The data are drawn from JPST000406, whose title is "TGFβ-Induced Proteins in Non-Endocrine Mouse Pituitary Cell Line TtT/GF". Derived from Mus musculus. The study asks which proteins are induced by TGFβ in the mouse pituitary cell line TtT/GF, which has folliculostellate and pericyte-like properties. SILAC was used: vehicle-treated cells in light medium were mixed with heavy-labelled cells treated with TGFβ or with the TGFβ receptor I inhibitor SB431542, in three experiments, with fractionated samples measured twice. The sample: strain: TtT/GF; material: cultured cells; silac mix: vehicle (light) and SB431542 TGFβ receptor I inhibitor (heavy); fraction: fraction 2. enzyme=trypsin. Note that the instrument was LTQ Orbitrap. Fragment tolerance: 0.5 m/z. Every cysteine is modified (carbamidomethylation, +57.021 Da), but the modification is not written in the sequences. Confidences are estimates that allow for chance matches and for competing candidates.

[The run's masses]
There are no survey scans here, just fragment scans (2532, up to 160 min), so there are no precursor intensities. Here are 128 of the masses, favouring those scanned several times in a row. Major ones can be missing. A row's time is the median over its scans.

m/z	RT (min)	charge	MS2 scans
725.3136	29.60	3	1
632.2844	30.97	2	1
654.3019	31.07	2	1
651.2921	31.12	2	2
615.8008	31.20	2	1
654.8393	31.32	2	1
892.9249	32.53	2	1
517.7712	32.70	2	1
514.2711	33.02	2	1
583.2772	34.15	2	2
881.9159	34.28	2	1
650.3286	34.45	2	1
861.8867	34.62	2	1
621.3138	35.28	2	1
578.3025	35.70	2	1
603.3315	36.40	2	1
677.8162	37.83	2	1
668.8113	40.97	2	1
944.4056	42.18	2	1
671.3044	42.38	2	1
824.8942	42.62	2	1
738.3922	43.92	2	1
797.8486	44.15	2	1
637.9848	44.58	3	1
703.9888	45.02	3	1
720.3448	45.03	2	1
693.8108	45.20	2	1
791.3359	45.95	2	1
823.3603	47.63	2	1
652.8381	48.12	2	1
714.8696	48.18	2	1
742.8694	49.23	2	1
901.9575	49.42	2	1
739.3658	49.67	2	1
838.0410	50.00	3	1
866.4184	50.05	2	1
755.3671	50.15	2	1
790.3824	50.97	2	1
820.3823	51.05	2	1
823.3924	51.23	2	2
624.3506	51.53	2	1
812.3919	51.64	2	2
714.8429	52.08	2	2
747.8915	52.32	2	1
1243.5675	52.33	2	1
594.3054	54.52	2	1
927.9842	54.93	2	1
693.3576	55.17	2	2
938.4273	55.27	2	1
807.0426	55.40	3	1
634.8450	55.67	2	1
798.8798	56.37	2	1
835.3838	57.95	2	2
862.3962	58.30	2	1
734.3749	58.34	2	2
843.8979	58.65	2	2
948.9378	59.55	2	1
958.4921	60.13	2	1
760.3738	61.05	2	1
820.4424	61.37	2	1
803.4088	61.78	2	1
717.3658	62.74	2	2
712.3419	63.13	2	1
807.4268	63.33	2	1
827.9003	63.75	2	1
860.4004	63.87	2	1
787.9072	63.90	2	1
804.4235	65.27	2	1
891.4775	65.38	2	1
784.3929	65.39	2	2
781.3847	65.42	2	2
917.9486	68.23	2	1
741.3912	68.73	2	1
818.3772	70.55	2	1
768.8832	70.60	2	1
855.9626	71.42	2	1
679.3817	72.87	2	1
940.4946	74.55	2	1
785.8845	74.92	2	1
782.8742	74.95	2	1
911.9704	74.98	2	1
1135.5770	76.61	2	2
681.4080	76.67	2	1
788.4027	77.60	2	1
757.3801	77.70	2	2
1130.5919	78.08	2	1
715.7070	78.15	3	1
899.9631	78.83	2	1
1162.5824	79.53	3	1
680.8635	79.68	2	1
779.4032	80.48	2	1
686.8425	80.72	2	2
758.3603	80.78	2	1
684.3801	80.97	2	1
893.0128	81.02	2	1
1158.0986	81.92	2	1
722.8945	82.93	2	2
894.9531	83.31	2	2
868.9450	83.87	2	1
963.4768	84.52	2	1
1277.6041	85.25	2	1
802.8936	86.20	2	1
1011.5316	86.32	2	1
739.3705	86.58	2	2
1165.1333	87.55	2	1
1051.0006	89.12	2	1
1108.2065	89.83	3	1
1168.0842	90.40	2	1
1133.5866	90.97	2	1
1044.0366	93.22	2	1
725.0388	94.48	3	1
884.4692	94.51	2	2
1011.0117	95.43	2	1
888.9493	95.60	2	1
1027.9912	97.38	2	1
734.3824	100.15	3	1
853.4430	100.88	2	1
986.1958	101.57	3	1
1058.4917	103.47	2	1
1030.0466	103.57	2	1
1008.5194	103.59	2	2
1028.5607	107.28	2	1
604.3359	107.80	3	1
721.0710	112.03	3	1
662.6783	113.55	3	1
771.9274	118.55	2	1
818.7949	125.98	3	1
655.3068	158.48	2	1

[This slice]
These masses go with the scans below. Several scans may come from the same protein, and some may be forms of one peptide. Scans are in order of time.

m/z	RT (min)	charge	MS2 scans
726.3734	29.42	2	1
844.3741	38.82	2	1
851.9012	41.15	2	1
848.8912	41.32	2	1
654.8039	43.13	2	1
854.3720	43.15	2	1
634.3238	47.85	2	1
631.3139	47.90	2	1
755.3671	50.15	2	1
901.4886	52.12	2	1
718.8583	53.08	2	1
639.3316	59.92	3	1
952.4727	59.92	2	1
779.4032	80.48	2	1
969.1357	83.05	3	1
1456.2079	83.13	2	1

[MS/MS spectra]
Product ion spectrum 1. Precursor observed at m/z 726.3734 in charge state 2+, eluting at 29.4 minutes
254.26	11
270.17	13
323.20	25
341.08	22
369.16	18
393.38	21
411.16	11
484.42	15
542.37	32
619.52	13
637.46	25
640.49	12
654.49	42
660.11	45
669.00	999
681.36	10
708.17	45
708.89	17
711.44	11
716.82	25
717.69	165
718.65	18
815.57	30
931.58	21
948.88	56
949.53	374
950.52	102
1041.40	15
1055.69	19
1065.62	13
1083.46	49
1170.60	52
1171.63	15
Identified fragments:
- 637.46: y5
- 949.53: y8
- 1083.46: y9
- 542.37: y9(2+)
- 669.00: y12(2+)
- 815.57: b8
- 1170.60: b11
- 393.38: y3-H2O
- 931.58: y8-H2O
- 660.11: y12-H2O(2+)
- 341.08: a4
- 717.69: prec-H2O(2+)
- 950.52: y8 iso1
- 1171.63: b11 iso1
Putative IDs:
1. DGPVK[Label:13C(6)]PQSPEEEK[Label:13C(6)] (99%)
Source protein: Zinc transporter SLC39A7 (Slc39a7, Q31125)

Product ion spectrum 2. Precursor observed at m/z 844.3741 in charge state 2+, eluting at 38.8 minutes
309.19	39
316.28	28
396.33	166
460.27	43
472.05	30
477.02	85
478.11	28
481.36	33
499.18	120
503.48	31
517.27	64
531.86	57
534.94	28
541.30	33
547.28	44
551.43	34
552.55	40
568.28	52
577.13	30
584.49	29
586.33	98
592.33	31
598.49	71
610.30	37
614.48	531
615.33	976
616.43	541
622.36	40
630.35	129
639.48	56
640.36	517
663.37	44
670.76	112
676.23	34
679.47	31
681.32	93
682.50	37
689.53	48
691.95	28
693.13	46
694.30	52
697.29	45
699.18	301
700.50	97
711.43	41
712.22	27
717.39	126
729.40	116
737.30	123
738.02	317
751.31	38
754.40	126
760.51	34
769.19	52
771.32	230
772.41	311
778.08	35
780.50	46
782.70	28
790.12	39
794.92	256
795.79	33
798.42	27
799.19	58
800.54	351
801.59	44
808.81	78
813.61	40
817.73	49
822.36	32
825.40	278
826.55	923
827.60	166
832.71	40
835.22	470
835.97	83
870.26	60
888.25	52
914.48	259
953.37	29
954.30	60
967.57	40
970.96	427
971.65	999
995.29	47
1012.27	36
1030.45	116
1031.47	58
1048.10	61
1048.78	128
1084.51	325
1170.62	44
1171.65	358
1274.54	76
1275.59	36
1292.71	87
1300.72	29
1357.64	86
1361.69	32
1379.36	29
Identified fragments:
- 309.19: y2
- 396.33: y3
- 640.36: y5
- 800.54: y6
- 914.48: y7
- 971.65: y8
- 1084.51: y9
- 1171.65: y10
- 1300.72: y11
- 1357.64: y12
- 737.30: y13(2+)
- 517.27: b6
- 717.39: b8
- 1292.71: b13
- 622.36: y5-H2O
- 499.18: b6-H2O
- 1030.45: b11-H2O
- 1274.54: b13-H2O
- 1361.69: b14-H2O
- 586.33: b7-H2O or y10(2+)
- 835.22: prec-H2O(2+)
- 801.59: y6 iso1
Putative IDs:
1. AGSDGESIGNCPFSQR[Label:13C(6)] (99%)
Source protein: Chloride intracellular channel protein 4 (Clic4, Q9QYB1)

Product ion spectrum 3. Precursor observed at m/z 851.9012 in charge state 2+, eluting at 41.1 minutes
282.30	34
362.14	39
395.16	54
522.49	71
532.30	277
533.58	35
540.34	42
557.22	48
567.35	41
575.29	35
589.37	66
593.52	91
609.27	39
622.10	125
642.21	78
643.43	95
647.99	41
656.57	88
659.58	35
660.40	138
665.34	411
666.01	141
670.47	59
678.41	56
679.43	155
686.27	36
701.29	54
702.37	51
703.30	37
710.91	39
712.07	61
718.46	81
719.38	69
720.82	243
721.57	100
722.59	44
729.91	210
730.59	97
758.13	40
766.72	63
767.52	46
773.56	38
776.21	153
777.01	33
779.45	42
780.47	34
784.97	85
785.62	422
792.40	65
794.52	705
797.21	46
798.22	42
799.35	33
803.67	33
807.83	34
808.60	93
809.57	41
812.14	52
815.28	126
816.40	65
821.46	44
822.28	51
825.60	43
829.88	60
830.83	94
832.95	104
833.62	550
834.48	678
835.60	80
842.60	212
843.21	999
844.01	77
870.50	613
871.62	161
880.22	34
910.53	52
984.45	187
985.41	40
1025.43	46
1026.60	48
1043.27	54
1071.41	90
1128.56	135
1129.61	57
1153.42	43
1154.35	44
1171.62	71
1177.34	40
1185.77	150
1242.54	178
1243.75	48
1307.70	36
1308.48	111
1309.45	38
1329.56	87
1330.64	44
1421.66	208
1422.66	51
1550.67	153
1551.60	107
Identified fragments:
- 282.30: y2
- 395.16: y3
- 532.30: y4
- 660.40: y5
- 773.56: y6
- 870.50: y7
- 984.45: y8
- 1128.56: y10
- 1185.77: y11
- 593.52: y11(2+)
- 1242.54: y12
- 622.10: y12(2+)
- 1329.56: y13
- 665.34: y13(2+)
- 729.91: y14(2+)
- 794.52: y15(2+)
- 575.29: b6
- 1043.27: b11
- 1171.62: b12
- 1308.48: b13
- 1421.66: b14
- 1550.67: b15
- 643.43: y5-NH3
- 656.57: y13-H2O(2+)
- 720.82: y14-H2O(2+)
- 785.62: y15-H2O(2+)
- 557.22: b6-H2O
- 701.29: b8-H2O
- 815.28: b9-H2O
- 1025.43: b11-H2O
- 1153.42: b12-H2O
- 1154.35: b12-NH3
- 843.21: prec-H2O(2+)
- 816.40: b9-H2O iso1
- 871.62: y7 iso1
- 985.41: y8 iso1
- 1129.61: y10 iso1
- 1309.45: b13 iso1
- 1330.64: y13 iso1
- 1422.66: b14 iso1
- 1551.60: b15 iso1
Putative IDs:
1. DEESGGGSNPLQHLEK[Label:13C(6)] (99%)
Source protein: Coatomer subunit gamma-1 (Copg1, Q9QZE5)

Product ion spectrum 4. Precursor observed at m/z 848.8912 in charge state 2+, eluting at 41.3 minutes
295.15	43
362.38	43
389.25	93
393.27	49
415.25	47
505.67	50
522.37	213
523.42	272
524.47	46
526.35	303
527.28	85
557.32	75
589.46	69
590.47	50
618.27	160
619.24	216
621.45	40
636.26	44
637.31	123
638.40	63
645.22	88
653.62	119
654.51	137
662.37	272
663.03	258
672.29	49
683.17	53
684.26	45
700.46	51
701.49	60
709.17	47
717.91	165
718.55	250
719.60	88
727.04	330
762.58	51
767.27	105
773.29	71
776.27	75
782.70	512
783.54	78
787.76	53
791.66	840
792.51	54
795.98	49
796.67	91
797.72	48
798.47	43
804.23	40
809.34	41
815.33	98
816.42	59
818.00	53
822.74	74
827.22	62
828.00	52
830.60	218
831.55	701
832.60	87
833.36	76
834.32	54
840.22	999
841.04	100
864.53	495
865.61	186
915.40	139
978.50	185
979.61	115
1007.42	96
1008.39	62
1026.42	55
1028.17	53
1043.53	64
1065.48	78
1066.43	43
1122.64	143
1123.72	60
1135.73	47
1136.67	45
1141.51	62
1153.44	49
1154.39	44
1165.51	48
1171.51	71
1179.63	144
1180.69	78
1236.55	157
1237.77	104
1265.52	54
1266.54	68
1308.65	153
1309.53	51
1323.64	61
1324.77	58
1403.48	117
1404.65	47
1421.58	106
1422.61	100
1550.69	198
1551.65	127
Against scan 3, this peptide measures about 6.02 Da lighter. The peaks in common include scan 3's b11, b12, b13, b14 and b15. Moved by the same mass: scan 3's y3 to 389.25, y4 to 526.35, y5 to 654.51, y7 to 864.53, y8 to 978.50.
Identified fragments:
- 389.25: y3
- 526.35: y4
- 654.51: y5
- 864.53: y7
- 978.50: y8
- 1122.64: y10
- 1179.63: y11
- 1236.55: y12
- 1323.64: y13
- 662.37: y13(2+)
- 727.04: y14(2+)
- 791.66: y15(2+)
- 833.36: b9
- 1043.53: b11
- 1171.51: b12
- 1308.65: b13
- 1421.58: b14
- 1550.69: b15
- 637.31: y5-NH3
- 717.91: y14-H2O(2+)
- 782.70: y15-H2O(2+)
- 557.32: b6-H2O
- 815.33: b9-H2O
- 1026.42: b11-NH3
- 1153.44: b12-H2O
- 840.22: prec-H2O(2+)
- 527.28: y4 iso1
- 638.40: y5-NH3 iso1
- 865.61: y7 iso1
- 979.61: y8 iso1
- 1123.72: y10 iso1
- 1154.39: b12-H2O iso1
- 1180.69: y11 iso1
- 1309.53: b13 iso1
- 1324.77: y13 iso1
- 1422.61: b14 iso1
- 1551.65: b15 iso1
Putative IDs:
1. DEESGGGSNPLQHLEK (99%)
Source protein: Coatomer subunit gamma-1 (Copg1, Q9QZE5)

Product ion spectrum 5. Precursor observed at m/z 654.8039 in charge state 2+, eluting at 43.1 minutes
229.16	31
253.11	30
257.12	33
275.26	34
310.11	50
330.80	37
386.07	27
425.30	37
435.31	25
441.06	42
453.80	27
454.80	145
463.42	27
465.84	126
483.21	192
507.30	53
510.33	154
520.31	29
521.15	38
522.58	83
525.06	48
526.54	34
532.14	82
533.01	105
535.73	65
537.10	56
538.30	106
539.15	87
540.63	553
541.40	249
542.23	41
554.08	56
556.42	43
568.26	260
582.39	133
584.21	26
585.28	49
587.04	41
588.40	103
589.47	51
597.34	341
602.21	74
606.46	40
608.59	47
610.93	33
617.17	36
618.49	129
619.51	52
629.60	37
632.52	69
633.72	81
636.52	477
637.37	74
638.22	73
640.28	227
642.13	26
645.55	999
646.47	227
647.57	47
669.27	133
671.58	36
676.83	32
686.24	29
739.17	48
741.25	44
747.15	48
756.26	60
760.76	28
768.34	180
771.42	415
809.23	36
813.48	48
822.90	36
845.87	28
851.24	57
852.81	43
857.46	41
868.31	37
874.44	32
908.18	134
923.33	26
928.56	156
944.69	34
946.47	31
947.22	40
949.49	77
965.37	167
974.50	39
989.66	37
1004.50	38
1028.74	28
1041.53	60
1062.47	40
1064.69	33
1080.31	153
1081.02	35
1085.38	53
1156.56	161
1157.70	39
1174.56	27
Identified fragments:
- 640.28: y5
- 771.42: y6
- 454.80: y7(2+)
- 965.37: y8
- 483.21: y8(2+)
- 1080.31: y9
- 540.63: y9(2+)
- 597.34: y10(2+)
- 229.16: b2
- 538.30: b5
- 669.27: b6
- 768.34: b7
- 928.56: b8
- 1041.53: b9
- 1156.56: b10
- 1062.47: y9-H2O
- 588.40: y10-H2O(2+)
- 520.31: b5-H2O
- 510.33: a5
- 645.55: prec-H2O(2+)
- 1157.70: b10 iso1
Putative IDs:
1. DIDGHMVCLDK[Label:13C(6)] (99%)
Source protein: Phospholipid hydroperoxide glutathione peroxidase GPX4 (Gpx4, O70325)

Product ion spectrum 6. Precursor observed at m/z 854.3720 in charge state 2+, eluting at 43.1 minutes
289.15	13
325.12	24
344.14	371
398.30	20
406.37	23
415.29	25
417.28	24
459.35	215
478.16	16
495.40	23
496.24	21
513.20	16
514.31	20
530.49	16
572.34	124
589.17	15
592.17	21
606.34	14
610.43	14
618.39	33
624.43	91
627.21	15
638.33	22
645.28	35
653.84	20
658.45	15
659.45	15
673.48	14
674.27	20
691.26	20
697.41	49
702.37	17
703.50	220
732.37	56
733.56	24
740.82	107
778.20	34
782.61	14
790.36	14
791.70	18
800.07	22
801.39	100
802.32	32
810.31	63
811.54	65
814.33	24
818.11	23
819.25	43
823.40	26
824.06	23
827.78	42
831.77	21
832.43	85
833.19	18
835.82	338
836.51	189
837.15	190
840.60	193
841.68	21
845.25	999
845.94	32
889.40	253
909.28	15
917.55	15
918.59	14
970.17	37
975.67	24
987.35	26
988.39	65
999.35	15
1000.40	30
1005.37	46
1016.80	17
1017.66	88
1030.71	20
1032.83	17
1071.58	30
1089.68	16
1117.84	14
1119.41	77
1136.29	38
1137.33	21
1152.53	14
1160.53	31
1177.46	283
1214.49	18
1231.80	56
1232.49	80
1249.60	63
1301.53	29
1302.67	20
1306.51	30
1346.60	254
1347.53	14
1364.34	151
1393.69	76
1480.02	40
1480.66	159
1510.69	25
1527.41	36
Identified fragments:
- 344.14: y2
- 459.35: y3
- 572.34: y4
- 703.50: y5
- 832.43: y6
- 889.40: y7
- 1017.66: y8
- 1177.46: y9
- 1306.51: y10
- 1393.69: y11
- 697.41: y11(2+)
- 1480.66: y12
- 740.82: y12(2+)
- 819.25: b7
- 1005.37: b9
- 1136.29: b10
- 1249.60: b11
- 1364.34: b12
- 814.33: y6-H2O
- 1000.40: y8-NH3
- 1160.53: y9-NH3
- 514.31: b5-NH3
- 801.39: b7-H2O
- 987.35: b9-H2O
- 988.39: b9-NH3
- 1119.41: b10-NH3
- 1232.49: b11-NH3
- 1346.60: b12-H2O
- 1510.69: b13-NH3
- 845.25: prec-H2O(2+)
- 1137.33: b10 iso1
Putative IDs:
1. QVSSECQGEMLDYR[Label:13C(6)] (99%)
Source protein: Golgi apparatus protein 1 (Glg1, Q61543)

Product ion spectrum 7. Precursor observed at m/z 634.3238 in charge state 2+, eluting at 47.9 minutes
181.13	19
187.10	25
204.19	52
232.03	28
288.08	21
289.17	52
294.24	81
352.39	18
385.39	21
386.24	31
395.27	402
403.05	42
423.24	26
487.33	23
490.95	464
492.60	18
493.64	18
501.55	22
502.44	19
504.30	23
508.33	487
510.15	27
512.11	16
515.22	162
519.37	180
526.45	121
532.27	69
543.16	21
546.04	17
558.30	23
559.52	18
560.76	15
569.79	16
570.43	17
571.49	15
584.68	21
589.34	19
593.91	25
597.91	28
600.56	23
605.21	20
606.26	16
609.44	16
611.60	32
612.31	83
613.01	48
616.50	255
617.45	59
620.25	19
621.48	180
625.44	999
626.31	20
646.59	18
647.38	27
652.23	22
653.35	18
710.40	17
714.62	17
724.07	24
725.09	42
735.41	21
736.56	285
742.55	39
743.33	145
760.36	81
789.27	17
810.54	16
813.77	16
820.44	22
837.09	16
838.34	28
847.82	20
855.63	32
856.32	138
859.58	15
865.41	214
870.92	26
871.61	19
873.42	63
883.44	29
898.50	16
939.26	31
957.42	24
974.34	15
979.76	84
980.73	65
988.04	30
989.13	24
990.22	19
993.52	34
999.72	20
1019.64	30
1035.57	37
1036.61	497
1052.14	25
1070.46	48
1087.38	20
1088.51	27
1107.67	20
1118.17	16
Identified fragments:
- 294.24: y2
- 395.27: y3
- 508.33: y4
- 621.48: y5
- 736.56: y6
- 865.41: y7
- 979.76: y8
- 1036.61: y9
- 1107.67: y10
- 232.03: b2
- 289.17: b3
- 532.27: b5
- 647.38: b6
- 760.36: b7
- 873.42: b8
- 1019.64: y9-NH3
- 386.24: b4-NH3
- 515.22: b5-NH3
- 743.33: b7-NH3
- 856.32: b8-NH3
- 957.42: b9-NH3
- 1070.46: b10-NH3
- 204.19: a2
- 625.44: prec-H2O(2+)
- 980.73: y8 iso1
Putative IDs:
1. CAGNEDIITLR[Label:13C(6)] (99%)
Source protein: Proliferating cell nuclear antigen (Pcna, P17918)

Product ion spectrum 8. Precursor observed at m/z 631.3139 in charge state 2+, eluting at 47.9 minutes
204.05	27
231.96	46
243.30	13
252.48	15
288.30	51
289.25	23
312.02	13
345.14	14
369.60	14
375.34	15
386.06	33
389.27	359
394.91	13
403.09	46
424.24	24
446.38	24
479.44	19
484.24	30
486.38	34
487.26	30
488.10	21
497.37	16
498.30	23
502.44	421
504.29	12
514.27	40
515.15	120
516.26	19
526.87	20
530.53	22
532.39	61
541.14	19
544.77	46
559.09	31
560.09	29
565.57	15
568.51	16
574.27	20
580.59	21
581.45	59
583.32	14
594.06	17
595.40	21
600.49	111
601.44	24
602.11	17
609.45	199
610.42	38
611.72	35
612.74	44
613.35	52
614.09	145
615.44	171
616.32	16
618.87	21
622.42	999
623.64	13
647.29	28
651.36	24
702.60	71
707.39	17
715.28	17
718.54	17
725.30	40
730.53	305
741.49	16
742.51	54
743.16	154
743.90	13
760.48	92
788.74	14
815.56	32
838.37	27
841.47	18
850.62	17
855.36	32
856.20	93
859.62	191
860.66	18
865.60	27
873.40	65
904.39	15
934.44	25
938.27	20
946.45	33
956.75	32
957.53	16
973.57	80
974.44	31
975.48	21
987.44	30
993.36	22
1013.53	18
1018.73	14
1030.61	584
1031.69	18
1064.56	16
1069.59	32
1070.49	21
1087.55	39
Compared with scan 7, this peptide measures about 6.02 Da lighter. The peaks in common include scan 7's b6, b7 and b8. Moved by the same mass: scan 7's y2 to 288.30, y3 to 389.27, y4 to 502.44, y5 to 615.44, y6 to 730.53.
Identified fragments:
- 288.30: y2
- 389.27: y3
- 502.44: y4
- 615.44: y5
- 730.53: y6
- 859.62: y7
- 973.57: y8
- 1030.61: y9
- 647.29: b6
- 760.48: b7
- 873.40: b8
- 1087.55: b10
- 514.27: b5-H2O
- 515.15: b5-NH3
- 855.36: b8-H2O
- 1069.59: b10-H2O
- 204.05: a2
- 946.45: a9
- 622.42: prec-H2O(2+)
- 516.26: b5-NH3 iso1
- 616.32: y5 iso1
- 860.66: y7 iso1
- 1031.69: y9 iso1
Putative IDs:
1. CAGNEDIITLR (99%)
Source protein: Proliferating cell nuclear antigen (Pcna, P17918)

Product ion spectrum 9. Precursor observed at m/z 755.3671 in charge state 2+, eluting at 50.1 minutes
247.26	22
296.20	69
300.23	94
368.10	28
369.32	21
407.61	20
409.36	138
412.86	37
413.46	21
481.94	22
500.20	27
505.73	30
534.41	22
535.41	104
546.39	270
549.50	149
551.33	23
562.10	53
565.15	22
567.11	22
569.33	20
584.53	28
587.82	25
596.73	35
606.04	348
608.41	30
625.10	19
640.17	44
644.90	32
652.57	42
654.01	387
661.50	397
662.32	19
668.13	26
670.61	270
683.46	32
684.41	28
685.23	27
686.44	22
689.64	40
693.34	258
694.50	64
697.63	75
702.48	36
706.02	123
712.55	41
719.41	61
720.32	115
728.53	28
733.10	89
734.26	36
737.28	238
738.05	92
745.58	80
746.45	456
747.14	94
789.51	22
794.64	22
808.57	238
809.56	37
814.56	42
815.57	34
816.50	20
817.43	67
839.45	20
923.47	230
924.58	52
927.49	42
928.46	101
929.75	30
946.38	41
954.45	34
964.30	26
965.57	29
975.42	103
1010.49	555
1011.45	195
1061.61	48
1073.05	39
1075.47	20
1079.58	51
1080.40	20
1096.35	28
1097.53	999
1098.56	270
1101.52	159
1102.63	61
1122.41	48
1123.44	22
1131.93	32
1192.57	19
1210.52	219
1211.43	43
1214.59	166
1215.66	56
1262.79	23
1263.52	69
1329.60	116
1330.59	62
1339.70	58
Identified fragments:
- 296.20: y2
- 409.36: y3
- 546.39: y4
- 693.34: y5
- 808.57: y6
- 923.47: y7
- 1010.49: y8
- 505.73: y8(2+)
- 1097.53: y9
- 549.50: y9(2+)
- 1210.52: y10
- 606.04: y10(2+)
- 1339.70: y11
- 670.61: y11(2+)
- 706.02: y12(2+)
- 300.23: b3
- 702.48: b7
- 817.43: b8
- 1101.52: b10
- 1214.59: b11
- 1329.60: b12
- 1079.58: y9-H2O
- 1192.57: y10-H2O
- 661.50: y11-H2O(2+)
- 569.33: b6-H2O
- 946.38: b9-H2O
- 746.45: prec-H2O(2+)
- 747.14: prec-NH3(2+)
- 694.50: y5 iso1
- 809.56: y6 iso1
- 924.58: y7 iso1
- 1011.45: y8 iso1
- 1098.56: y9 iso1
- 1102.63: b10 iso1
- 1211.43: y10 iso1
- 1215.66: b11 iso1
- 1330.59: b12 iso1
Putative IDs:
1. VAELSSDDFHLDR[Label:13C(6)] (99%)
Source protein: Golgi apparatus protein 1 (Glg1, Q61543)

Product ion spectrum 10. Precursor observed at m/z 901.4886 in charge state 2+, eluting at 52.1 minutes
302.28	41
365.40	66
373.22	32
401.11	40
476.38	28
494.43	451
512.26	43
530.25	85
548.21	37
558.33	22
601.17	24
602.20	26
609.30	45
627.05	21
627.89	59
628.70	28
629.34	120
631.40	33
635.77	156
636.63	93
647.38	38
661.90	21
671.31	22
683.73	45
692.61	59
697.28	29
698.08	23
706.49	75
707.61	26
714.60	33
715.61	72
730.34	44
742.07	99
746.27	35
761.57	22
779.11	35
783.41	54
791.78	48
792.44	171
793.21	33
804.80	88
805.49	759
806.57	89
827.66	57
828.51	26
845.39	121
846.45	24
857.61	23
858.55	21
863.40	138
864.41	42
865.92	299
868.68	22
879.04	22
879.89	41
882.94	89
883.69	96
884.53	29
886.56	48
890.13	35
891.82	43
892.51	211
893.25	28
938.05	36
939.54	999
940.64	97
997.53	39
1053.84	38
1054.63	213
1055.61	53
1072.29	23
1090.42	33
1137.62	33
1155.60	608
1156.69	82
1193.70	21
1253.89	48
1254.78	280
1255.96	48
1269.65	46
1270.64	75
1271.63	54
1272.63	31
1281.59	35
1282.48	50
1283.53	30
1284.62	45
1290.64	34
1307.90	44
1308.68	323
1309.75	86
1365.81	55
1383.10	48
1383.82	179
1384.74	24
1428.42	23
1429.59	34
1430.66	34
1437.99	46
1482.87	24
Identified fragments:
- 365.40: y3
- 494.43: y4
- 609.30: y5
- 805.49: y7
- 939.54: y8
- 1054.63: y9
- 1155.60: y10
- 1254.78: y11
- 1383.82: y12
- 1482.87: y13
- 742.07: y13(2+)
- 792.44: y14(2+)
- 548.21: b5
- 647.38: b6
- 863.40: b8
- 997.53: b9
- 1193.70: b11
- 1308.68: b12
- 476.38: y4-H2O
- 1137.62: y10-H2O
- 1365.81: y12-H2O
- 302.28: b3-H2O
- 530.25: b5-H2O
- 629.34: b6-H2O
- 730.34: b7-H2O
- 845.39: b8-H2O
- 1290.64: b12-H2O
- 892.51: prec-H2O(2+)
- 806.57: y7 iso1
- 846.45: b8-H2O iso1
- 864.41: b8 iso1
- 940.64: y8 iso1
- 1055.61: y9 iso1
- 1156.69: y10 iso1
- 1255.96: y11 iso1
- 1309.75: b12 iso1
- 1384.74: y12 iso1
Putative IDs:
1. FATVEVTDK[Label:13C(6)]PVDEALR[Label:13C(6)] (99%)
Source protein: Heme-binding protein 1 (Hebp1, Q9R257)

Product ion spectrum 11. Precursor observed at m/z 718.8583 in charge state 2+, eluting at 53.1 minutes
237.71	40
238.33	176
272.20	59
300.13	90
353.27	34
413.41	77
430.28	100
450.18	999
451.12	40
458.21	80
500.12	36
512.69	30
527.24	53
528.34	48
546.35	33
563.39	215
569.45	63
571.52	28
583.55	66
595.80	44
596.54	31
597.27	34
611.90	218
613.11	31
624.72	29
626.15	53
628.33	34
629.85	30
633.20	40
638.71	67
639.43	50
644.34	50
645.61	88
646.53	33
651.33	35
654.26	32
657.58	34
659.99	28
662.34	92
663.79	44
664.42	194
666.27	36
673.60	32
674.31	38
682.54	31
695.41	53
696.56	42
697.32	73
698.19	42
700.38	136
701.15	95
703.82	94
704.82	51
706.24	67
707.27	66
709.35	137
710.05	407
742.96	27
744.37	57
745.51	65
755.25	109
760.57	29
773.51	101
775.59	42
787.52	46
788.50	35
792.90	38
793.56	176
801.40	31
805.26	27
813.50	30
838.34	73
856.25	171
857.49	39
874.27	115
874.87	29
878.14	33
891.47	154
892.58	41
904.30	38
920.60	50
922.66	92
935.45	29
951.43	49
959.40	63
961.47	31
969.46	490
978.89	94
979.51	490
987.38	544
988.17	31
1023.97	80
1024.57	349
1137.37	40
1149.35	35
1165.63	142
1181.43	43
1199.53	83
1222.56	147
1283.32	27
Identified fragments:
- 238.33: y2
- 353.27: y3
- 450.18: y4
- 563.39: y5
- 664.42: y6
- 793.56: y7
- 922.66: y8
- 979.51: y9
- 1165.63: y10
- 1222.56: y11
- 611.90: y11(2+)
- 662.34: y12(2+)
- 272.20: b3
- 458.21: b4
- 644.34: b6
- 773.51: b7
- 874.27: b8
- 987.38: b9
- 1199.53: b11
- 546.35: y5-NH3
- 961.47: y9-H2O
- 755.25: b7-H2O
- 856.25: b8-H2O
- 969.46: b9-H2O
- 430.28: a4
- 710.05: prec-H2O(2+)
- 451.12: y4 iso1
Putative IDs:
1. ITGWGEETLPDGR[Label:13C(6)] (99%)
Source protein: Tubulointerstitial nephritis antigen-like (Tinagl1, Q99JR5)

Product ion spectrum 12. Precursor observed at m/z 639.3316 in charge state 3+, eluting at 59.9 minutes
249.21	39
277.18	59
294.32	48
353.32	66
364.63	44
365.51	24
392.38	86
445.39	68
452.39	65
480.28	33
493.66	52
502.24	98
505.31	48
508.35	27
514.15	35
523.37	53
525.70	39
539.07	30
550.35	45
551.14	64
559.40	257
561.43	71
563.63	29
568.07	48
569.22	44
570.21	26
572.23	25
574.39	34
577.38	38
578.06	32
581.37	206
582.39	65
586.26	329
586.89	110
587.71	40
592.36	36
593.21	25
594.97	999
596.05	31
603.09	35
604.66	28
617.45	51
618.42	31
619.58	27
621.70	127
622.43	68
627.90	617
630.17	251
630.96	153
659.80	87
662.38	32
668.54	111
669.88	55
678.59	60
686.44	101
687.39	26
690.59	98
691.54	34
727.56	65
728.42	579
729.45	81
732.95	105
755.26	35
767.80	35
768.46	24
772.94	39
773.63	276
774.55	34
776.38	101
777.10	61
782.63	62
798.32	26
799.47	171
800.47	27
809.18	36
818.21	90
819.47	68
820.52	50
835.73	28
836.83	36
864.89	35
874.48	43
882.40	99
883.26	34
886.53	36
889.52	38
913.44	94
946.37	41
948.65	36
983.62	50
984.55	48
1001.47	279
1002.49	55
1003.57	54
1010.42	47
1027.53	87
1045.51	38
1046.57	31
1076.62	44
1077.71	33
Identified fragments:
- 353.32: y3
- 452.39: y4
- 581.37: y5
- 728.42: y6
- 799.47: y7
- 913.44: y8
- 1027.53: y9
- 627.90: y11(2+)
- 662.38: b6
- 889.52: b8
- 502.24: b9(2+)
- 559.40: b10(2+)
- 594.97: b11(2+)
- 668.54: b12(2+)
- 732.95: b13(2+)
- 818.21: b15(2+)
- 773.63: b14-H2O(2+)
- 586.26: b11-H2O(2+) or b11-NH3(2+)
- 659.80: b12-NH3(2+) or b12-H2O(2+)
- 776.38: b7 or y14(2+)
- 882.40: b16(2+) or y16-H2O(2+)
- 582.39: y5 iso1
- 729.45: y6 iso1
- 800.47: y7 iso1
Putative IDs:
1. K[Label:13C(6)]DDPVTNLNNAFEVAEK[Label:13C(6)] (99%)
Source protein: Alpha-actinin-4 (Actn4, P57780)

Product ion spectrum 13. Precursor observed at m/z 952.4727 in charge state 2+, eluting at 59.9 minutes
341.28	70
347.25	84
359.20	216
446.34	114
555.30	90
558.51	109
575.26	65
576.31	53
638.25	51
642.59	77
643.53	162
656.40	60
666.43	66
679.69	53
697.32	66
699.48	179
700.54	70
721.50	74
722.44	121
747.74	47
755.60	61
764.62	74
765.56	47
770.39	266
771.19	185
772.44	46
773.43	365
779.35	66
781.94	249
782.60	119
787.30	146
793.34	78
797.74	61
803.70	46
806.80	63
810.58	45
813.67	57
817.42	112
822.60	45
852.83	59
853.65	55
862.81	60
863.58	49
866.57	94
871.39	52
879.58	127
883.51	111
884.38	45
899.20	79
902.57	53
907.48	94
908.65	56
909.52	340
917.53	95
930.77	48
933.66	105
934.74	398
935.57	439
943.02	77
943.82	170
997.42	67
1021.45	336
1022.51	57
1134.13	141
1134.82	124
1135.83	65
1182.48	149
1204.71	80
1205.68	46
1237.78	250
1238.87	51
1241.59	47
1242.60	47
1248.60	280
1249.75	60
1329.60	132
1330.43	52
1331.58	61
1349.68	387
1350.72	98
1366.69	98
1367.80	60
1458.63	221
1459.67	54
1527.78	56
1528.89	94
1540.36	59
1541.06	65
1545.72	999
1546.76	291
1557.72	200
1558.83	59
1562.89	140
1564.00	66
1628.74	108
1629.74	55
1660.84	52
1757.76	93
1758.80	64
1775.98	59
Identified fragments:
- 347.25: y3
- 446.34: y4
- 575.26: y5
- 722.44: y6
- 793.34: y7
- 907.48: y8
- 1021.45: y9
- 1248.60: y11
- 1349.68: y12
- 1545.72: y14
- 773.43: y14(2+)
- 1660.84: y15
- 359.20: b3
- 555.30: b5
- 770.39: b7
- 883.51: b8
- 997.42: b9
- 1182.48: b11
- 1329.60: b12
- 1458.63: b13
- 1557.72: b14
- 1628.74: b15
- 1757.76: b16
- 1331.58: y12-H2O
- 1527.78: y14-H2O
- 638.25: b6-H2O
- 879.58: b16(2+) or y16-H2O(2+)
- 884.38: b8 iso1
- 908.65: y8 iso1
- 1022.51: y9 iso1
- 1249.75: y11 iso1
- 1330.43: b12 iso1
- 1350.72: y12 iso1
- 1459.67: b13 iso1
- 1546.76: y14 iso1
- 1558.83: b14 iso1
- 1629.74: b15 iso1
Putative IDs:
1. KDDPVTNLNNAFEVAEK (99%)
Source protein: Alpha-actinin-4 (Actn4, P57780)

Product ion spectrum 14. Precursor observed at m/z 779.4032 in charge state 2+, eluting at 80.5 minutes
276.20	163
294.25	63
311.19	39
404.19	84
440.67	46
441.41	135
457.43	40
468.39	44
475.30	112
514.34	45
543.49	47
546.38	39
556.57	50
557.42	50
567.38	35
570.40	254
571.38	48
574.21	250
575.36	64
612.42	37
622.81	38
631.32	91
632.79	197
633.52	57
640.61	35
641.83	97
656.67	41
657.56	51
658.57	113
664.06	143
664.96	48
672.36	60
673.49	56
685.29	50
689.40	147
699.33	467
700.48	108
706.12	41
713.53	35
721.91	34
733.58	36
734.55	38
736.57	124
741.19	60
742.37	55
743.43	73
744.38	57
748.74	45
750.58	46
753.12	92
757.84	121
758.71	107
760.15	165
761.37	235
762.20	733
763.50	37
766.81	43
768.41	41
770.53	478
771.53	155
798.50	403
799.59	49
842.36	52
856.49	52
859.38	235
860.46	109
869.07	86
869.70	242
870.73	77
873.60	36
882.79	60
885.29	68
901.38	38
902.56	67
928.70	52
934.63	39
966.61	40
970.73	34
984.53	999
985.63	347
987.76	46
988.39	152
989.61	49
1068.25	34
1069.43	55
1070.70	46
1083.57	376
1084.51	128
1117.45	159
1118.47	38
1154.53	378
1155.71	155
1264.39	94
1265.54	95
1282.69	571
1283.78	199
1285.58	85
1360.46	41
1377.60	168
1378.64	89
Identified fragments:
- 294.25: y2
- 441.41: y3
- 570.40: y4
- 699.33: y5
- 798.50: y6
- 869.70: y7
- 984.53: y8
- 1083.57: y9
- 1154.53: y10
- 1282.69: y11
- 641.83: y11(2+)
- 404.19: b3
- 475.30: b4
- 574.21: b5
- 689.40: b6
- 760.15: b7
- 859.38: b8
- 988.39: b9
- 1117.45: b10
- 1264.39: b11
- 1377.60: b12
- 966.61: y8-H2O
- 1265.54: y11-NH3
- 672.36: b6-NH3
- 743.43: b7-NH3
- 842.36: b8-NH3
- 546.38: a5
- 276.20: b2 or y2-H2O
- 770.53: prec-H2O(2+)
- 571.38: y4 iso1
- 575.36: b5 iso1
- 700.48: y5 iso1
- 799.59: y6 iso1
- 860.46: b8 iso1
- 870.73: y7 iso1
- 985.63: y8 iso1
- 1084.51: y9 iso1
- 1118.47: b10 iso1
- 1155.71: y10 iso1
- 1283.78: y11 iso1
- 1378.64: b12 iso1
Putative IDs:
1. FQQAVDAVEEFLR[Label:13C(6)] (99%)
Source protein: Cytokine-like nuclear factor N-PAC (Glyr1, Q922P9)

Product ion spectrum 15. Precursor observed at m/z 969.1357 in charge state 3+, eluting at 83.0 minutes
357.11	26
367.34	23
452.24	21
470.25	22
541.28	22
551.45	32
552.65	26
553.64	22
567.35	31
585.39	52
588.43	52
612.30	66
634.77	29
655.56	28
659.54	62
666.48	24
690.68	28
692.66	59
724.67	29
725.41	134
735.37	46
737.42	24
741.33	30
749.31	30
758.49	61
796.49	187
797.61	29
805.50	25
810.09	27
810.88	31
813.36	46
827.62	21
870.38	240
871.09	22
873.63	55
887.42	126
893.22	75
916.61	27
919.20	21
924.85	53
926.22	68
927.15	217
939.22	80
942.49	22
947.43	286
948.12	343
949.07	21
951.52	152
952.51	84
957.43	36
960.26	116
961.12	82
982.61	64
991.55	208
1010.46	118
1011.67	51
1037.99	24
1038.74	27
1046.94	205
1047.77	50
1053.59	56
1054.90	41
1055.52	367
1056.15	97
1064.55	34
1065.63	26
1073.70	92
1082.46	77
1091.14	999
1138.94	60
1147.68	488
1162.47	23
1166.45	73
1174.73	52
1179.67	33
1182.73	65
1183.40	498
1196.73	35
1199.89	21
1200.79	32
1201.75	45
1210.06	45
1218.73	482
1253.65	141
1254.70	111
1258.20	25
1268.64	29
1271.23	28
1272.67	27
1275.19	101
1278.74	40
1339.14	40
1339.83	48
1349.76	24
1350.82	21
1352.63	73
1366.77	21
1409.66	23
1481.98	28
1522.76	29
Identified fragments:
- 942.49: y8
- 1268.64: y10
- 870.38: y14(2+)
- 927.15: y15(2+)
- 991.55: y16(2+)
- 1055.52: y17(2+)
- 1091.14: y18(2+)
- 1147.68: y19(2+)
- 1183.40: y20(2+)
- 1218.73: y21(2+)
- 1275.19: y22(2+)
- 1339.14: y23(2+)
- 357.11: b3
- 470.25: b4
- 541.28: b5
- 612.30: b6
- 725.41: b7
- 796.49: b8
- 1053.59: b10
- 1409.66: b13
- 1522.76: b14
- 452.24: b4-H2O
- 1046.94: y17-NH3(2+) or y17-H2O(2+)
- 797.61: b8 iso1
Putative IDs:
1. VEQIAAIAQELNELDYYDSHNVNTR (99%)
Source protein: Alpha-actinin-4 (Actn4, P57780)

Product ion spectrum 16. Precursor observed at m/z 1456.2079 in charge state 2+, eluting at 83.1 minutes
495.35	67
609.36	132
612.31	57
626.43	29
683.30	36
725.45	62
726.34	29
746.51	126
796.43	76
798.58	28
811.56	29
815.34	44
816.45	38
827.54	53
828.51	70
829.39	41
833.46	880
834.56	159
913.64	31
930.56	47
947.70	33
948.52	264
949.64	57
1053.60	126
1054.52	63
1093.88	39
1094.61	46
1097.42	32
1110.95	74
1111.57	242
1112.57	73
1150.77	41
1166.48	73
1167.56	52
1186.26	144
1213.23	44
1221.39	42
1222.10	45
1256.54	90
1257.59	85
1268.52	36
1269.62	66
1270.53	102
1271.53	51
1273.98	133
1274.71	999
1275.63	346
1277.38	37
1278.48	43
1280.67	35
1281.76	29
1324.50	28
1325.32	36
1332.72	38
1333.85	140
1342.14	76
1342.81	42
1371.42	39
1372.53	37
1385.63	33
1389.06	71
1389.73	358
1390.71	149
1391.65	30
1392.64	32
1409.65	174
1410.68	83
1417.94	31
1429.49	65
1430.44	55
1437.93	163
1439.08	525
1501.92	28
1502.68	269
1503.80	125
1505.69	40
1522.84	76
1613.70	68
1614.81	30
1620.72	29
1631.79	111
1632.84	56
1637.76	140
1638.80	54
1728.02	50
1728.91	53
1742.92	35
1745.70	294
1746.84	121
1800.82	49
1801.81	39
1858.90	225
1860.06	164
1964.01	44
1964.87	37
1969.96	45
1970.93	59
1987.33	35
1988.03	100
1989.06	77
Relative to scan 15, the neutral mass is about 6.02 Da heavier. The peaks in common include that scan's b6, b7, b8, b10, b13 and b14. Shifted by that mass, divided by the ion's charge: that scan's y8 to 948.52, y10 to 1274.71, y20(2+) to 1186.26.
Identified fragments:
- 495.35: y4
- 609.36: y5
- 746.51: y6
- 833.46: y7
- 948.52: y8
- 1111.57: y9
- 1274.71: y10
- 1389.73: y11
- 1502.68: y12
- 1631.79: y13
- 1745.70: y14
- 1858.90: y15
- 1988.03: y16
- 1186.26: y20(2+)
- 612.31: b6
- 725.45: b7
- 796.43: b8
- 1053.60: b10
- 1280.67: b12
- 1409.65: b13
- 1522.84: b14
- 1637.76: b15
- 1800.82: b16
- 1964.01: b17
- 1256.54: y10-H2O
- 1613.70: y13-H2O
- 1969.96: y16-H2O
- 1392.64: b13-NH3
- 726.34: b7 iso1
- 834.56: y7 iso1
- 949.64: y8 iso1
- 1054.52: b10 iso1
- 1112.57: y9 iso1
- 1275.63: y10 iso1
- 1281.76: b12 iso1
- 1390.71: y11 iso1
- 1410.68: b13 iso1
- 1503.80: y12 iso1
- 1632.84: y13 iso1
- 1638.80: b15 iso1
- 1746.84: y14 iso1
- 1801.81: b16 iso1
- 1860.06: y15 iso1
- 1964.87: b17 iso1
- 1989.06: y16 iso1
Putative IDs:
1. VEQIAAIAQELNELDYYDSHNVNTR[Label:13C(6)] (99%)
Source protein: Alpha-actinin-4 (Actn4, P57780)

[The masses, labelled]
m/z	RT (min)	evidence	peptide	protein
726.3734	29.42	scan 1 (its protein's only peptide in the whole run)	DGPVK[Label:13C(6)]PQSPEEEK[Label:13C(6)]	Slc39a7 (rests on one peptide)
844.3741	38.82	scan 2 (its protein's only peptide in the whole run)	AGSDGESIGNCPFSQR[Label:13C(6)]	Clic4 (rests on one peptide)
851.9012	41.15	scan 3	DEESGGGSNPLQHLEK[Label:13C(6)]	Copg1
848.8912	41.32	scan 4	DEESGGGSNPLQHLEK	Copg1
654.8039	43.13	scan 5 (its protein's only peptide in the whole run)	DIDGHMVCLDK[Label:13C(6)]	Gpx4 (rests on one peptide)
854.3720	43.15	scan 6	QVSSECQGEMLDYR[Label:13C(6)]	Glg1
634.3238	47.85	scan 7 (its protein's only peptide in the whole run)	CAGNEDIITLR[Label:13C(6)]	Pcna (rests on one peptide)
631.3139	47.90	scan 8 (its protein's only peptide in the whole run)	CAGNEDIITLR	Pcna (rests on one peptide)
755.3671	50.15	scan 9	VAELSSDDFHLDR[Label:13C(6)]	Glg1
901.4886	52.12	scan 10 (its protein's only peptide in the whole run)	FATVEVTDK[Label:13C(6)]PVDEALR[Label:13C(6)]	Hebp1 (rests on one peptide)
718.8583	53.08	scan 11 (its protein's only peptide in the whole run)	ITGWGEETLPDGR[Label:13C(6)]	Tinagl1 (rests on one peptide)
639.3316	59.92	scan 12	K[Label:13C(6)]DDPVTNLNNAFEVAEK[Label:13C(6)]	Actn4
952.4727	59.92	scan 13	KDDPVTNLNNAFEVAEK	Actn4
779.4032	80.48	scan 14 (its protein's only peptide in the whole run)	FQQAVDAVEEFLR[Label:13C(6)]	Glyr1 (rests on one peptide)
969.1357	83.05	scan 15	VEQIAAIAQELNELDYYDSHNVNTR	Actn4
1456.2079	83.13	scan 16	VEQIAAIAQELNELDYYDSHNVNTR[Label:13C(6)]	Actn4

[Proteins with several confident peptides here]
- Scans 6 and 9: 2 peptides of Golgi apparatus protein 1 (Glg1, Q61543). These scans cover residues 294-306 and 410-423 of its 1175 residues.
- Scans 12, 13, 15 and 16: 2 peptides of Alpha-actinin-4 (Actn4, P57780). These scans cover residues 218-234 and 471-495 of its 912 residues.